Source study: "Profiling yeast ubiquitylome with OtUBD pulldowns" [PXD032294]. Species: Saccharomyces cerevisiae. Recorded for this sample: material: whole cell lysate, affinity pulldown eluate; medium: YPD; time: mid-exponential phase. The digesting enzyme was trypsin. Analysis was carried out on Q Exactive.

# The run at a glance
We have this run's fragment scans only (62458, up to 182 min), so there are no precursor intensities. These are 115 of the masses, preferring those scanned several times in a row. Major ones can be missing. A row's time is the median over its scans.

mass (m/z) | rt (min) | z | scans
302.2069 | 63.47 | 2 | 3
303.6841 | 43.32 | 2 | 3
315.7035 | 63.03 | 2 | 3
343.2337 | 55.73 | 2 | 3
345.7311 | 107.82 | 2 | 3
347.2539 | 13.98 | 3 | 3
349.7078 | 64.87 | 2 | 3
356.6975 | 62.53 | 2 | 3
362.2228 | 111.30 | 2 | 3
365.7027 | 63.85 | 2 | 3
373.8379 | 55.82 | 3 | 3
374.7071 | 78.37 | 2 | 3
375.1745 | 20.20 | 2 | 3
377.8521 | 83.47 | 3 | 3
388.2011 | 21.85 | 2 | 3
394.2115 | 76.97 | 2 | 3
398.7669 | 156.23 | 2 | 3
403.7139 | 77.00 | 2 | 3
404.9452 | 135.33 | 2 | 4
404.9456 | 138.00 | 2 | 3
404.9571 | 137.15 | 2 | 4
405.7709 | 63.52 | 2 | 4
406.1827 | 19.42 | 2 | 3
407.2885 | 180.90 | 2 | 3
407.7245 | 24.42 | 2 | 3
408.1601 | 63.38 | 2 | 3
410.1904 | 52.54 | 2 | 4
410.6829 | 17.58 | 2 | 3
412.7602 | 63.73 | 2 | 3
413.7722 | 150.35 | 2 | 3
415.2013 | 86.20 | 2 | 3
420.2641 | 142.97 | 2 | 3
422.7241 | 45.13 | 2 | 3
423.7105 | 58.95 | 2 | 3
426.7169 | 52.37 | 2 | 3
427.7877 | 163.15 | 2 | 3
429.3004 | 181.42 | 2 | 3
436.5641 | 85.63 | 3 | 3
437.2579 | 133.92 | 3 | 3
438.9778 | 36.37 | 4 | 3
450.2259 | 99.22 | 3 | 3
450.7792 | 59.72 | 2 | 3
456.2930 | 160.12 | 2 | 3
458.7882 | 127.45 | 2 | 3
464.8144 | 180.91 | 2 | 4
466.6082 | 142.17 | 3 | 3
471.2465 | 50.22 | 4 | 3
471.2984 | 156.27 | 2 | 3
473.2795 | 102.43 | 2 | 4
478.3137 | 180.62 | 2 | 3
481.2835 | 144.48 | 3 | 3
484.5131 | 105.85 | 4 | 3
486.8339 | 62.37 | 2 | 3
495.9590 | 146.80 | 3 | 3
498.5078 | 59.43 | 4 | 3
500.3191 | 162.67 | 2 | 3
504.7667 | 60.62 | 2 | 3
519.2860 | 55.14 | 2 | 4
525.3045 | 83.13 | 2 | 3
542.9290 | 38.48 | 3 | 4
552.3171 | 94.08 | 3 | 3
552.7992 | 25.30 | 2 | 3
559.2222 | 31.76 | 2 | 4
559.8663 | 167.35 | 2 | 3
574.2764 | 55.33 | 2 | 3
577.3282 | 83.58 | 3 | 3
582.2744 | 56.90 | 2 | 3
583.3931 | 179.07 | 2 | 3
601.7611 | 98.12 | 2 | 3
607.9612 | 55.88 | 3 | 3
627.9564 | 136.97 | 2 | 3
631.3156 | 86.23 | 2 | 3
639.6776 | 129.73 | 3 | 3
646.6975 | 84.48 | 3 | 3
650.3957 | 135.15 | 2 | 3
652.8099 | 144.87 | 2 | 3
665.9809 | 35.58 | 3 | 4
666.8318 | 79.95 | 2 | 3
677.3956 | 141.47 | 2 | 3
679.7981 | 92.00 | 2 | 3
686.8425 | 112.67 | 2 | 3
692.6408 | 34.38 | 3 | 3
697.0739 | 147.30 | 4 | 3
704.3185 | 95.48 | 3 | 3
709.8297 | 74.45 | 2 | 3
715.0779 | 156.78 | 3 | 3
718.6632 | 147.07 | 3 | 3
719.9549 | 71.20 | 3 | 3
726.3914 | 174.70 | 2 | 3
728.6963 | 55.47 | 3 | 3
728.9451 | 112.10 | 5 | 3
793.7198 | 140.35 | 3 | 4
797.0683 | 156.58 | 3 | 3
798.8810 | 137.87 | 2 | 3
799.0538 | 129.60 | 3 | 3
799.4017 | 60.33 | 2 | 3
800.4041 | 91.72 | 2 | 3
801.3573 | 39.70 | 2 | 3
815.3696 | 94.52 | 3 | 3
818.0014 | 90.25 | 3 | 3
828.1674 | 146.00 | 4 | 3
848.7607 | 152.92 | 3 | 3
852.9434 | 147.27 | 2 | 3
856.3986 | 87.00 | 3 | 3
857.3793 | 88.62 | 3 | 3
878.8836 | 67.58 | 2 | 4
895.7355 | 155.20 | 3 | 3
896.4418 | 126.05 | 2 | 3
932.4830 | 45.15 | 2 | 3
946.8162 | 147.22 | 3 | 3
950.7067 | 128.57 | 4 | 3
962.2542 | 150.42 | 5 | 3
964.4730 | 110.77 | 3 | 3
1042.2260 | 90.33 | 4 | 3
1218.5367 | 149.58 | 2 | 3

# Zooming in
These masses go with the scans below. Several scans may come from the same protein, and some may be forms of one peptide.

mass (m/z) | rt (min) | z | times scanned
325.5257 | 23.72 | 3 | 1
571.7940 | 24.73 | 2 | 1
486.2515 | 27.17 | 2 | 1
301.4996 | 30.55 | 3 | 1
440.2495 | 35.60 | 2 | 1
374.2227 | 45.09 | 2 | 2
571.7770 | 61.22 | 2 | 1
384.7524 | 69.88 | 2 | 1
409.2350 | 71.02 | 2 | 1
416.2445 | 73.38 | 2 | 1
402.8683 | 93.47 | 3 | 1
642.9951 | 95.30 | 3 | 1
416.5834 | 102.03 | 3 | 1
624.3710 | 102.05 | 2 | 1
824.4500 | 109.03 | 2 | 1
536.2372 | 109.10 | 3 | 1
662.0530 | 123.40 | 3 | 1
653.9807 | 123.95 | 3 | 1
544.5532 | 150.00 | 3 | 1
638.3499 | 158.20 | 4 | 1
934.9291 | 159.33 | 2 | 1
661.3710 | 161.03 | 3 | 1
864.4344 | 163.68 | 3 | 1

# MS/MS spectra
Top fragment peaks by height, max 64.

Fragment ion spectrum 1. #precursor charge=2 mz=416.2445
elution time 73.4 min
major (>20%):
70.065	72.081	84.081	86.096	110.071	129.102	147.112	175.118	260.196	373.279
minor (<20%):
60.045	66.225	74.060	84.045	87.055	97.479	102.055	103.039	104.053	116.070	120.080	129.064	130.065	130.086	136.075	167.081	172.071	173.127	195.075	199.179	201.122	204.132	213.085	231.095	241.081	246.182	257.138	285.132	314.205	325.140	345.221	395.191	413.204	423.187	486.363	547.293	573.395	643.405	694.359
Interpreted peaks:
147.112 y(1)
260.196 y(2)
373.279 y(3)
486.363 y(4)
573.395 y(5)
129.102 y(1)-H2O
130.086 y(1)-NH3
241.081 b(2)-H2O
102.055 a(1)
231.095 a(2)
314.205 internal SLL
60.045 S immonium
84.045 E-H2O immonium
84.081 K-NH3 immonium
86.096 L/I immonium
Match: EESLLLK (confidence 0.90)
From: Heme-responsive zinc finger transcription factor HAP1 (HAP1, P0CE41)

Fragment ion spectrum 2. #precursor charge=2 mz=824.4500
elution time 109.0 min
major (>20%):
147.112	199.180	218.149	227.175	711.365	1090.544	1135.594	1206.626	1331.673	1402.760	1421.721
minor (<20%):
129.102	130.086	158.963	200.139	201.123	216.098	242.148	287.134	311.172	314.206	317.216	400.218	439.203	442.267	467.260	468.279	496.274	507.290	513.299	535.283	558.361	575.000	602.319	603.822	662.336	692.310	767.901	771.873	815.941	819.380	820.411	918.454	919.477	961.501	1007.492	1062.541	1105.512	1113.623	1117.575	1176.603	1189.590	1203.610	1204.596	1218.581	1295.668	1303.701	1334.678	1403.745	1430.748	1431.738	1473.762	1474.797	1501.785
Interpreted peaks: no assignments
Match: none found

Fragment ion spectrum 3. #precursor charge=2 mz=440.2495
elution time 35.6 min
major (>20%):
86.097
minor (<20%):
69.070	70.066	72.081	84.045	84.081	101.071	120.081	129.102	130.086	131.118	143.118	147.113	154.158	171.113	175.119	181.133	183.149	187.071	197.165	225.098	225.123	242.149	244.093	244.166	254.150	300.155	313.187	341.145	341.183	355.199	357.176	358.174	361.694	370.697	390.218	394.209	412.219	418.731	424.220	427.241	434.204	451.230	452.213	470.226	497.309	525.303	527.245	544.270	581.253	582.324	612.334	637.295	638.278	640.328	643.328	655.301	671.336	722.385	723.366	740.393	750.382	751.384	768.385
Interpreted peaks: no assignments
Match: no confident match

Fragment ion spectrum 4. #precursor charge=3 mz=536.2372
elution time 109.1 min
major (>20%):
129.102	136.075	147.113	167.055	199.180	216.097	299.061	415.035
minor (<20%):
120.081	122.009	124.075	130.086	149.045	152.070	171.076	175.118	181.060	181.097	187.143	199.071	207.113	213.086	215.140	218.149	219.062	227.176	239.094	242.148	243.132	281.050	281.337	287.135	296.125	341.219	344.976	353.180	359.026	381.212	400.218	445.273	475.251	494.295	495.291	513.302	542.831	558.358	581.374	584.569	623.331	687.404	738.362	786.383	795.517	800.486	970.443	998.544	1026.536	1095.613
Interpreted peaks:
147.113 y(1)
218.149 y(2)
381.212 y(3)
494.295 y(4)
623.331 y(5)
738.362 y(6)
970.443 y(8)
129.102 y(1)-H2O
130.086 y(1)-NH3
122.009 a(1)
219.062 a(2)
120.081 F immonium
136.075 Y immonium
Match: C[+45.9877]PDKFTMDELYAK (confidence 0.99)
From: Peptidyl-tRNA hydrolase 2 (PTH2, P34222)

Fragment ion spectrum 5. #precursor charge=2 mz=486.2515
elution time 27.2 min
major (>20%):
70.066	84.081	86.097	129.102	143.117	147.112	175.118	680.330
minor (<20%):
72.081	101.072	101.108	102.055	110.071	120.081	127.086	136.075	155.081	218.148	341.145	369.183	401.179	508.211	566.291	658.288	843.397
Interpreted peaks:
147.112 y(1)
566.291 y(5)
680.330 y(6)
843.397 y(7)
129.102 y(1)-H2O
101.108 a(1)
84.081 K-NH3 immonium
101.072 Q immonium
120.081 F immonium
136.075 Y immonium
Match: KYNSQGFK (confidence 0.99)
From: DNA polymerase delta catalytic subunit (POL3, P15436)

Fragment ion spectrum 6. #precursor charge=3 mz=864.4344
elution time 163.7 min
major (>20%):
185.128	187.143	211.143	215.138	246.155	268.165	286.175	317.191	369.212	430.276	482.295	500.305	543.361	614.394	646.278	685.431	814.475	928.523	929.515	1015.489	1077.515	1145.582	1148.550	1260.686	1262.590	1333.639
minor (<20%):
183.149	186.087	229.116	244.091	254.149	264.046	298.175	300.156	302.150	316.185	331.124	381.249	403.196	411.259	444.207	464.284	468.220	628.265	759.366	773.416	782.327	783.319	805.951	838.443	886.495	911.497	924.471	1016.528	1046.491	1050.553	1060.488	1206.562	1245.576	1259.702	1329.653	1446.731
Interpreted peaks:
246.155 y(2)
317.191 y(3)
430.276 y(4)
543.361 y(5)
614.394 y(6)
685.431 y(7)
814.475 y(8)
928.523 y(9)
1077.515 y(10)
1148.550 y(11)
1262.590 y(12)
1333.639 y(13)
1446.731 y(14)
1046.491 y(21)++
185.128 b(2)
286.175 b(3)
500.305 b(5)
1145.582 b(12)
911.497 y(9)-NH3
1060.488 y(10)-NH3
1245.576 y(12)-NH3
268.165 b(3)-H2O
381.249 b(4)-H2O
482.295 b(5)-H2O
186.087 internal AN
187.143 internal TL-CO
215.138 internal TL
229.116 internal DI
244.091 internal NE
264.046 internal C[+45.9877]N
298.175 internal TLT-H2O
300.156 internal ADI
302.150 internal PGF
316.185 internal TLT
369.212 internal LTPG
403.196 internal TPGF
Match: LATLTPGFTGADIANAC[+45.9877]NEAALIAAR (confidence 0.99)
From: Mitochondrial inner membrane m-AAA protease component YTA10 (AFG3, P39925)

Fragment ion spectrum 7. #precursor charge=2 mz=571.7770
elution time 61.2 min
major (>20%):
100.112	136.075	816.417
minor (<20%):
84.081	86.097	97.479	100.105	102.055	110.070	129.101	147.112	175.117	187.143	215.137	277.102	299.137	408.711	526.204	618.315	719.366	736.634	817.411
Interpreted peaks:
175.117 y(1)
618.315 y(5)
719.366 y(6)
816.417 y(7)
408.711 y(7)++
299.137 a(2)
86.097 L/I immonium
136.075 Y immonium
Match: YYPTDNITR (confidence 0.90)
From: Sulfite efflux pump SSU1 (SSU1, P41930)

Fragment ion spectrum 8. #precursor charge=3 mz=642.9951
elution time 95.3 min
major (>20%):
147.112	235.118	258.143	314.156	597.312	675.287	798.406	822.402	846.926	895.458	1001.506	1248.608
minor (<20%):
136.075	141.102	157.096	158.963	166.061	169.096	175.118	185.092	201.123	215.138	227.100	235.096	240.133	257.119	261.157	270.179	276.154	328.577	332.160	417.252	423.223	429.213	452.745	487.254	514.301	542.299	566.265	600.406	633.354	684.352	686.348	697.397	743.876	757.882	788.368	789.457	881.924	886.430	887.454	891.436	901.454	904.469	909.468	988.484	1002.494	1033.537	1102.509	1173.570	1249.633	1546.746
Interpreted peaks:
147.112 y(1)
276.154 y(2)
423.223 y(3)
633.354 y(5)
789.457 y(6)
452.745 y(7)++
1033.537 y(8)
1248.608 y(10)
798.406 y(13)++
846.926 y(14)++
895.458 y(15)++
235.118 b(2)
566.265 b(5)
258.143 y(2)-H2O
887.454 y(7)-NH3
314.156 b(3)-H2O
743.876 b(13)-H2O++
881.924 b(15)-H2O++
157.096 internal PS-CO
185.092 internal PS
201.123 internal IS
261.157 internal FI
332.160 internal PSF
429.213 internal PPSF
487.254 internal PIFE
542.299 internal PPSFI
Match: HPPSFISQEDRPIFEK (confidence 0.99)
From: Probable dipeptidyl peptidase 3 (YOL057W, Q08225)

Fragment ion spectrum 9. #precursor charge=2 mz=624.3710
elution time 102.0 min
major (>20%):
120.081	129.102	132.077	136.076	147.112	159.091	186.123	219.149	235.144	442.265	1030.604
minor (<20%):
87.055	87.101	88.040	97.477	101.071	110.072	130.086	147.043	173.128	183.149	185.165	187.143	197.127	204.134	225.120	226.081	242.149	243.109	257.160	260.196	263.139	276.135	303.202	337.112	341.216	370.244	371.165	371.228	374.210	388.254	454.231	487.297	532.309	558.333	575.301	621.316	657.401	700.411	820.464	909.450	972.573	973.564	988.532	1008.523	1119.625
Interpreted peaks:
147.112 y(1)
260.196 y(2)
388.254 y(3)
972.573 y(8)
1119.625 y(9)
374.210 b(6)++
988.532 b(8)
129.102 y(1)-H2O
130.086 y(1)-NH3
370.244 y(3)-H2O
371.228 y(3)-NH3
101.071 Q immonium
120.081 F immonium
Match: KFELQTIQIK (confidence 0.90)
From: Lysophosphatidic acid:oleoyl-CoA acyltransferase 1 (LOA1, Q06508)

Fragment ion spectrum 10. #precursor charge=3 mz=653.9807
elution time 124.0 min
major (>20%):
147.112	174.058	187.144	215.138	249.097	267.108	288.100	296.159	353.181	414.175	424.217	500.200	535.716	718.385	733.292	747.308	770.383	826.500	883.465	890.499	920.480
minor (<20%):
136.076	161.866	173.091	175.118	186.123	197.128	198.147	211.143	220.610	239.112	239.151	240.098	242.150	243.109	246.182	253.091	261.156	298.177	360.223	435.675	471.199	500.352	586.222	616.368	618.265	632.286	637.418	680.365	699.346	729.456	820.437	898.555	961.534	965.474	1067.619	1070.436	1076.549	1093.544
Interpreted peaks:
147.112 y(1)
246.182 y(2)
680.365 y(6)
890.499 y(8)
961.534 y(9)
1076.549 y(10)
267.108 b(2)
414.175 b(3)
632.286 b(5)
747.308 b(6)
500.200 b(8)++
1070.436 b(9)
535.716 b(9)++
215.138 y(4)-NH3++
616.368 y(6)-CH4SO
826.500 y(8)-CH4SO
249.097 b(2)-H2O
239.112 a(2)
298.177 internal PLS
471.199 internal FADH
Match: [+42.0106]-SHFFADHDAPLSM[+15.9949]LSVK (confidence 0.99)
From: Probable dipeptidyl peptidase 3 (YOL057W, Q08225)

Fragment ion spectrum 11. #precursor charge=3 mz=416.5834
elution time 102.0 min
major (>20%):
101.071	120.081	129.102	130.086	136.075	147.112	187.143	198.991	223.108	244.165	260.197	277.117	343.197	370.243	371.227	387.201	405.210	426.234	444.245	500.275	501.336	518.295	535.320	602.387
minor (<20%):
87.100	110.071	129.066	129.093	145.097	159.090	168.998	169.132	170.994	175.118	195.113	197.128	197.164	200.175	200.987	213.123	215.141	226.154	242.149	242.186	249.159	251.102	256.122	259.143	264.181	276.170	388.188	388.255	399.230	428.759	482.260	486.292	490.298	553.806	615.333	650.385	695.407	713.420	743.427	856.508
Same neutral mass as scan 9, at another charge and at about the same time. Shared peaks include that scan's y(1), y(2) and y(3).
Interpreted peaks:
147.112 y(1)
260.197 y(2)
388.255 y(3)
501.336 y(4)
602.387 y(5)
276.170 b(2)
405.210 b(3)
518.295 b(4)
129.102 y(1)-H2O
130.086 y(1)-NH3
242.186 y(2)-H2O
370.243 y(3)-H2O
371.227 y(3)-NH3
713.420 y(6)-NH3
259.143 b(2)-NH3
387.201 b(3)-H2O
388.188 b(3)-NH3
490.298 a(4)
101.071 Q immonium
120.081 F immonium
Match: KFELQTIQIK (confidence 0.99)
From: Lysophosphatidic acid:oleoyl-CoA acyltransferase 1 (LOA1, Q06508)
Probably mixed in: KVDTISYIKEELPK, 4+, precursor 416.49. Ions: y(2) 244.165, b(3) 343.197, b(4) 444.245, y(4) 486.292, y(5) 615.333, y(6) 743.427, y(7) 856.508

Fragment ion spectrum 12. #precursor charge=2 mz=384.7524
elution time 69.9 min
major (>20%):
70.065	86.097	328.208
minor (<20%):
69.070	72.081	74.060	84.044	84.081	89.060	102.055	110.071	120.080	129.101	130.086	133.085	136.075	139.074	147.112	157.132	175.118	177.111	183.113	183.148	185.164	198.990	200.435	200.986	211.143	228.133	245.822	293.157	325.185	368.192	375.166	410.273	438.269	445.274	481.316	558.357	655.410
Interpreted peaks:
147.112 y(1)
445.274 y(4)
558.357 y(5)
655.410 y(6)
328.208 y(6)++
211.143 b(2)
438.269 b(4)
129.101 y(1)-H2O
130.086 y(1)-NH3
183.148 a(2)
410.273 a(4)
228.133 internal LN
325.185 internal PLN
70.065 P immonium
84.081 K-NH3 immonium
86.097 L/I immonium
Match: IPLNIAK (confidence 0.99)
From: Protein ZRG17 (ZRG17, P53735)

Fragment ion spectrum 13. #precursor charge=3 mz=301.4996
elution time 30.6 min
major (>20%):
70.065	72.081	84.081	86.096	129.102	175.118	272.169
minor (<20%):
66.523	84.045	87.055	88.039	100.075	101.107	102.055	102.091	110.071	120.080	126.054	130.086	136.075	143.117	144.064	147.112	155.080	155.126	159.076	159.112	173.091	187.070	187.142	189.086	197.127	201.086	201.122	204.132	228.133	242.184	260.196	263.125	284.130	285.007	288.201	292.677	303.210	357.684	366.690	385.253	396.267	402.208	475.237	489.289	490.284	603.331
Interpreted peaks:
147.112 y(1)
303.210 y(2)
489.289 y(3)
603.331 y(4)
366.690 y(5)++
402.208 y(6)++
129.102 y(1)-H2O
130.086 y(1)-NH3
357.684 y(5)-H2O++
143.117 a(2)
72.081 V immonium
84.045 E-H2O immonium
84.081 K-NH3 immonium
87.055 N immonium
101.107 K immonium
102.055 E immonium
Match: VAENWRK (confidence 0.99)
From: Large ribosomal subunit protein eL32 (RPL32, P38061)

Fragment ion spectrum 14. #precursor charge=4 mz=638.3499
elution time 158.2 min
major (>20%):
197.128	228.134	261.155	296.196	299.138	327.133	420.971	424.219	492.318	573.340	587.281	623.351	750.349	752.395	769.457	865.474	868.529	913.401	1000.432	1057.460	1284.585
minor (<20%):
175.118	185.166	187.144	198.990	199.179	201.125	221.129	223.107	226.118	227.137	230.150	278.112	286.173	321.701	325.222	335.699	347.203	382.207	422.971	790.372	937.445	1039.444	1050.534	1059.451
Interpreted peaks:
261.155 y(2)
424.219 y(3)
587.281 y(4)
750.349 y(5)
913.401 y(6)
1000.432 y(7)
1057.460 y(8)
1284.585 y(11)
573.340 b(5)
335.699 b(6)++
769.457 b(7)
868.529 b(8)
1039.444 y(8)-H2O
221.129 a(2)
197.128 internal PV
228.134 internal LGG
230.150 internal TK
278.112 internal YN
286.173 internal LTA
296.196 internal VPV
299.138 internal YY-CO
325.222 internal KPV
327.133 internal YY
492.318 internal PVPVV
Match: FTKPVPVVLTALGGLGSYYYYNK (confidence 0.90)
From: TMEM14 protein homolog YJR085C (YJR085C, P47131)

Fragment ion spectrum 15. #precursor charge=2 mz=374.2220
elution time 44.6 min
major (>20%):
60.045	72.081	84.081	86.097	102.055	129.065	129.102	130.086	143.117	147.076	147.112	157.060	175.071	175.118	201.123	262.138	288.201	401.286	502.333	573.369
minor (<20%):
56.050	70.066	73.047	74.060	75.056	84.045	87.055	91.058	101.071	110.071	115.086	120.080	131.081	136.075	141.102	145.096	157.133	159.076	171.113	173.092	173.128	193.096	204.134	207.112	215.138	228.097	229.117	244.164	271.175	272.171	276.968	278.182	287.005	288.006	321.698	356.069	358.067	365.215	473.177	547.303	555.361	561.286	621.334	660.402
Interpreted peaks:
175.118 y(1)
288.201 y(2)
401.286 y(3)
502.333 y(4)
573.369 y(5)
660.402 y(6)
175.071 b(2)
271.175 y(2)-NH3
555.361 y(5)-H2O
278.182 y(5)-H2O++
321.698 y(6)-H2O++
157.060 b(2)-H2O
228.097 b(3)-H2O
60.045 a(1)
147.076 a(2)
365.215 parent-H2O++
131.081 internal SA-CO
145.096 internal AT-CO
159.076 internal SA
173.092 internal AT
215.138 internal TL
74.060 T immonium
86.097 L/I immonium
Match: SSATLLR (confidence 0.99)
From: Peptidyl-tRNA hydrolase 2 (PTH2, P34222)

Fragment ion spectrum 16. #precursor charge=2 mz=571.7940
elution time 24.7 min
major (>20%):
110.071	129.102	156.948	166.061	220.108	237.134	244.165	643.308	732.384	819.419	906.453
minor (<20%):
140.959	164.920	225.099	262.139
Interpreted peaks:
732.384 y(7)
819.419 y(8)
906.453 y(9)
237.134 b(2)
129.102 y(1)-H2O
225.099 internal HS
110.071 H immonium
Match: VHSSPSSNSLK (confidence 0.90)
From: Heme-responsive zinc finger transcription factor HAP1 (HAP1, P0CE41)

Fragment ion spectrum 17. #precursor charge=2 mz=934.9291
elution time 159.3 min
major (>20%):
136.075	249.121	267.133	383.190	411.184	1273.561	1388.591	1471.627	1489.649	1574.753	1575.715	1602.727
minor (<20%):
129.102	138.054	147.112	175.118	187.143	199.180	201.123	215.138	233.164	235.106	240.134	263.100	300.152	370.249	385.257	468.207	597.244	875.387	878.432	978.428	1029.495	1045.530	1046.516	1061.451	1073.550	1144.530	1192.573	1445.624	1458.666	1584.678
Interpreted peaks:
267.133 y(2)
1458.666 y(12)
411.184 b(4)
468.207 b(5)
597.244 b(6)
1029.495 b(9)
1144.530 b(10)
1273.561 b(11)
1388.591 b(12)
1489.649 b(13)
1602.727 b(14)
875.387 b(15)++
249.121 y(2)-H2O
1471.627 b(13)-H2O
383.190 a(4)
187.143 internal TL-CO
215.138 internal TL
300.152 internal ADI
136.075 Y immonium
Match: [-17.0265]-QADIGEYLRDEDTLFT (confidence 0.99)
From: 60S ribosome subunit biogenesis protein NIP7 (NIP7, Q08962)

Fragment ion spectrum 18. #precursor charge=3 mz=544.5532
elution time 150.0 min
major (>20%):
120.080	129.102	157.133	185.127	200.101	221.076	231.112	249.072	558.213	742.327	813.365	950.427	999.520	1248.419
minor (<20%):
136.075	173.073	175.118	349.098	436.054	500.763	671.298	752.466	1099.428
Interpreted peaks:
175.118 y(1)
558.213 y(4)
671.298 y(5)
742.327 y(6)
813.365 y(7)
950.427 y(8)
1099.428 y(9)
1248.419 y(10)
185.127 b(2)
157.133 a(2)
200.101 internal AQ
349.098 internal AQC[+45.9877]
436.054 internal C[+45.9877]C[+45.9877]H
120.080 F immonium
Match: IAAQC[+45.9877]C[+45.9877]HAALSC[+45.9877]FR (confidence 0.99)
From: Peptidyl-tRNA hydrolase 2 (PTH2, P34222)

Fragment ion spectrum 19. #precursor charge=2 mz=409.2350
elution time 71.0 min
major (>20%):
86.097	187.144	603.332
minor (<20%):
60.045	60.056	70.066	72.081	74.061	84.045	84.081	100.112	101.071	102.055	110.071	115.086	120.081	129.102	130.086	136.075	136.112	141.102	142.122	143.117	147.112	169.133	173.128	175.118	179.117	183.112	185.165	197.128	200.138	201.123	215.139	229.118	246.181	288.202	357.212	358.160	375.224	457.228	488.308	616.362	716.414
Interpreted peaks:
147.112 y(1)
246.181 y(2)
375.224 y(3)
488.308 y(4)
603.332 y(5)
716.414 y(6)
215.139 b(2)
129.102 y(1)-H2O
130.086 y(1)-NH3
357.212 y(3)-H2O
197.128 b(2)-H2O
74.061 a(1)
187.144 a(2)
201.123 internal ID-CO
229.118 internal ID
358.160 internal DLE
457.228 internal DLEV
72.081 V immonium
84.045 E-H2O immonium
84.081 K-NH3 immonium
86.097 L/I immonium
102.055 E immonium
Match: TIDLEVK (confidence 0.99)
From: Mitochondrial inner membrane m-AAA protease component YTA10 (AFG3, P39925)

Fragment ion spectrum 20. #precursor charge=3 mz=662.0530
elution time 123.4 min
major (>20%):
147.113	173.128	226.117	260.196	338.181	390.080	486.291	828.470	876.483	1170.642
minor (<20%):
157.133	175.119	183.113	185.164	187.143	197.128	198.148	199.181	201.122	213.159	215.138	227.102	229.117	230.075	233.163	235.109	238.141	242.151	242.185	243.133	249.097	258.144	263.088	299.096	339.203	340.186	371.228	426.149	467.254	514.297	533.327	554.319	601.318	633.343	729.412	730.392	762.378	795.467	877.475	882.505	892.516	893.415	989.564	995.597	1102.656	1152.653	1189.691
Interpreted peaks:
147.113 y(1)
260.196 y(2)
486.291 y(4)
601.318 y(5)
729.412 y(6)
876.483 y(7)
989.564 y(8)
1102.656 y(9)
1189.691 y(10)
828.470 y(14)++
892.516 y(15)++
201.122 b(2)
795.467 b(7)
882.505 b(8)
995.597 b(9)
242.185 y(2)-H2O
371.228 y(3)-H2O
183.113 b(2)-H2O
173.128 a(2)
215.138 internal EL-CO
226.117 internal PQ
227.102 internal PE
242.151 internal QL
243.133 internal EL
339.203 internal PQL
340.186 internal PEL
Match: SIKPQLQSLLFKDPELK (confidence 0.99)
From: ATP-dependent RNA helicase HCA4 (HCA4, P20448) (or a close relative)

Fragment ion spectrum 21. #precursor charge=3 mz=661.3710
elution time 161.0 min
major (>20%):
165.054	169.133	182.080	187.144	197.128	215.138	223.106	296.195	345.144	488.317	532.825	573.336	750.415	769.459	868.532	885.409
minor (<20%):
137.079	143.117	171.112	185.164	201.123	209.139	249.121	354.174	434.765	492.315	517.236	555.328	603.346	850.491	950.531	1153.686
Against scan 14, the neutral mass is about 568.28 Da lighter. The peaks in common include scan 14's b(5), b(7) and b(8).
Interpreted peaks:
182.080 y(1)
345.144 y(2)
249.121 b(2)
573.336 b(5)
769.459 b(7)
868.532 b(8)
434.765 b(8)++
1153.686 b(11)
555.328 b(5)-H2O
532.825 b(10)-H2O++
296.195 internal VPV
492.315 internal PVPVV
Match: FTKPVPVVLTALGGLGSYY (confidence 0.90)
From: TMEM14 protein homolog YJR085C (YJR085C, P47131)

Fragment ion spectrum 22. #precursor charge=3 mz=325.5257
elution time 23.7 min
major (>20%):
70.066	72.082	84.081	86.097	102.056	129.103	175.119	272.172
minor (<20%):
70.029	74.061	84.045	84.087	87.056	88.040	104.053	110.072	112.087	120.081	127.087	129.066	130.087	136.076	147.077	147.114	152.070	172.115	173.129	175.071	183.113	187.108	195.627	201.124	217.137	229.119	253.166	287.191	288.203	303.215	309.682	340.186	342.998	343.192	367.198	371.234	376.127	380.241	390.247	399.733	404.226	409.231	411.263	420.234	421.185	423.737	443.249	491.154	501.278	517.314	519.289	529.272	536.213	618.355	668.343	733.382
Interpreted peaks:
175.119 y(1)
303.215 y(2)
390.247 y(3)
195.627 y(3)++
519.289 y(4)
618.355 y(5)
309.682 y(5)++
733.382 y(6)
367.198 y(6)++
423.737 y(7)++
501.278 y(4)-H2O
340.186 b(3)-NH3
72.082 V immonium
84.045 E-H2O immonium
84.081 K-NH3 immonium
86.097 L/I immonium
88.040 D immonium
102.056 E immonium
112.087 R-NH3 immonium
Match: KLDVESKR (confidence 0.99)
From: Lysophosphatidic acid:oleoyl-CoA acyltransferase 1 (LOA1, Q06508)

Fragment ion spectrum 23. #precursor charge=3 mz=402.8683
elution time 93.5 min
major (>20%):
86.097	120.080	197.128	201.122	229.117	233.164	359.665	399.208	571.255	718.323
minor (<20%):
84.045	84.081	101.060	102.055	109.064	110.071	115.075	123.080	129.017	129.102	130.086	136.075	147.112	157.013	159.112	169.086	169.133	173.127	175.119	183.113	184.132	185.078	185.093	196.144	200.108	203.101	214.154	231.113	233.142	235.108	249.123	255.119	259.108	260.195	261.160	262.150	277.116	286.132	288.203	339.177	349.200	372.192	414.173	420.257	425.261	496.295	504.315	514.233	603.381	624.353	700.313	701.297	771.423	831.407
Interpreted peaks:
175.119 y(1)
262.150 y(2)
399.208 y(3)
200.108 y(3)++
514.233 y(4)
571.255 y(5)
286.132 y(5)++
718.323 y(6)
359.665 y(6)++
831.407 y(7)
229.117 b(2)
700.313 y(6)-H2O
701.297 y(6)-NH3
201.122 a(2)
233.164 internal FI-CO
249.123 internal EF-CO
259.108 internal EF-H2O
261.160 internal FI
277.116 internal EF
84.045 E-H2O immonium
86.097 L/I immonium
102.055 E immonium
110.071 H immonium
120.080 F immonium
Match: VEFIFGDHSR (confidence 0.99)
From: Probable dipeptidyl peptidase 3 (YOL057W, Q08225)

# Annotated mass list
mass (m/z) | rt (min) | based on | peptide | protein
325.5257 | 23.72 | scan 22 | KLDVESKR | LOA1
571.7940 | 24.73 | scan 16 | VHSSPSSNSLK | HAP1
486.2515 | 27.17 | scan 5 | KYNSQGFK | POL3
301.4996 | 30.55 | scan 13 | VAENWRK | RPL32
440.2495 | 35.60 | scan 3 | no label | -
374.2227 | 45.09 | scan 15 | SSATLLR | PTH2
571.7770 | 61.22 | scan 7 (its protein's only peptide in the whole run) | YYPTDNITR | SSU1 (rests on one peptide)
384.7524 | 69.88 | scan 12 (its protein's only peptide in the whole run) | IPLNIAK | ZRG17 (rests on one peptide)
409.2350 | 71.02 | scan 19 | TIDLEVK | AFG3
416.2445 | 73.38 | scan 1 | EESLLLK | HAP1
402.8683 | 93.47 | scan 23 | VEFIFGDHSR | YOL057W
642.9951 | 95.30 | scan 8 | HPPSFISQEDRPIFEK | YOL057W
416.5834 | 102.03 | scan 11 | KFELQTIQIK | LOA1
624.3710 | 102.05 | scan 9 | KFELQTIQIK | LOA1
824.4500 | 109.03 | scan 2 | no label | -
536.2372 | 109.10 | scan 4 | C[+45.9877]PDKFTMDELYAK | PTH2
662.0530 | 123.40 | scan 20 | SIKPQLQSLLFKDPELK | HCA4 (or a close relative)
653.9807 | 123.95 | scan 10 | [+42.0106]-SHFFADHDAPLSM[+15.9949]LSVK | YOL057W
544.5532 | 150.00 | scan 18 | IAAQC[+45.9877]C[+45.9877]HAALSC[+45.9877]FR | PTH2
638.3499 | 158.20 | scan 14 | FTKPVPVVLTALGGLGSYYYYNK | YJR085C
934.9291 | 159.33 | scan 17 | [-17.0265]-QADIGEYLRDEDTLFT | NIP7
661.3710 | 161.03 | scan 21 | FTKPVPVVLTALGGLGSYY | YJR085C
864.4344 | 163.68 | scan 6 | LATLTPGFTGADIANAC[+45.9877]NEAALIAAR | AFG3

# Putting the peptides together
- Scans 1 and 16: 2 peptides of Heme-responsive zinc finger transcription factor HAP1 (HAP1, P0CE41). These scans cover residues 131-141 and 603-609 of its 1502 residues.
- Scans 4, 15 and 18: 3 peptides of Peptidyl-tRNA hydrolase 2 (PTH2, P34222). These scans cover residues 40-46, 105-118 and 149-161 of its 208 residues.
- Scans 6 and 19: 2 peptides of Mitochondrial inner membrane m-AAA protease component YTA10 (AFG3, P39925). These scans cover residues 493-518 and 680-686 of its 761 residues.
- Scans 8, 10 and 23: 3 peptides of Probable dipeptidyl peptidase 3 (YOL057W, Q08225). These scans cover residues 2-18, 253-262 and 432-447 of its 711 residues.
- Scans 9, 11 and 22: 2 peptides of Lysophosphatidic acid:oleoyl-CoA acyltransferase 1 (LOA1, Q06508). These scans cover residues 209-218 and 278-285 of its 300 residues.
- Scans 14 and 21: 2 peptides of TMEM14 protein homolog YJR085C (YJR085C, P47131). These scans cover residues 77-99 of its 105 residues.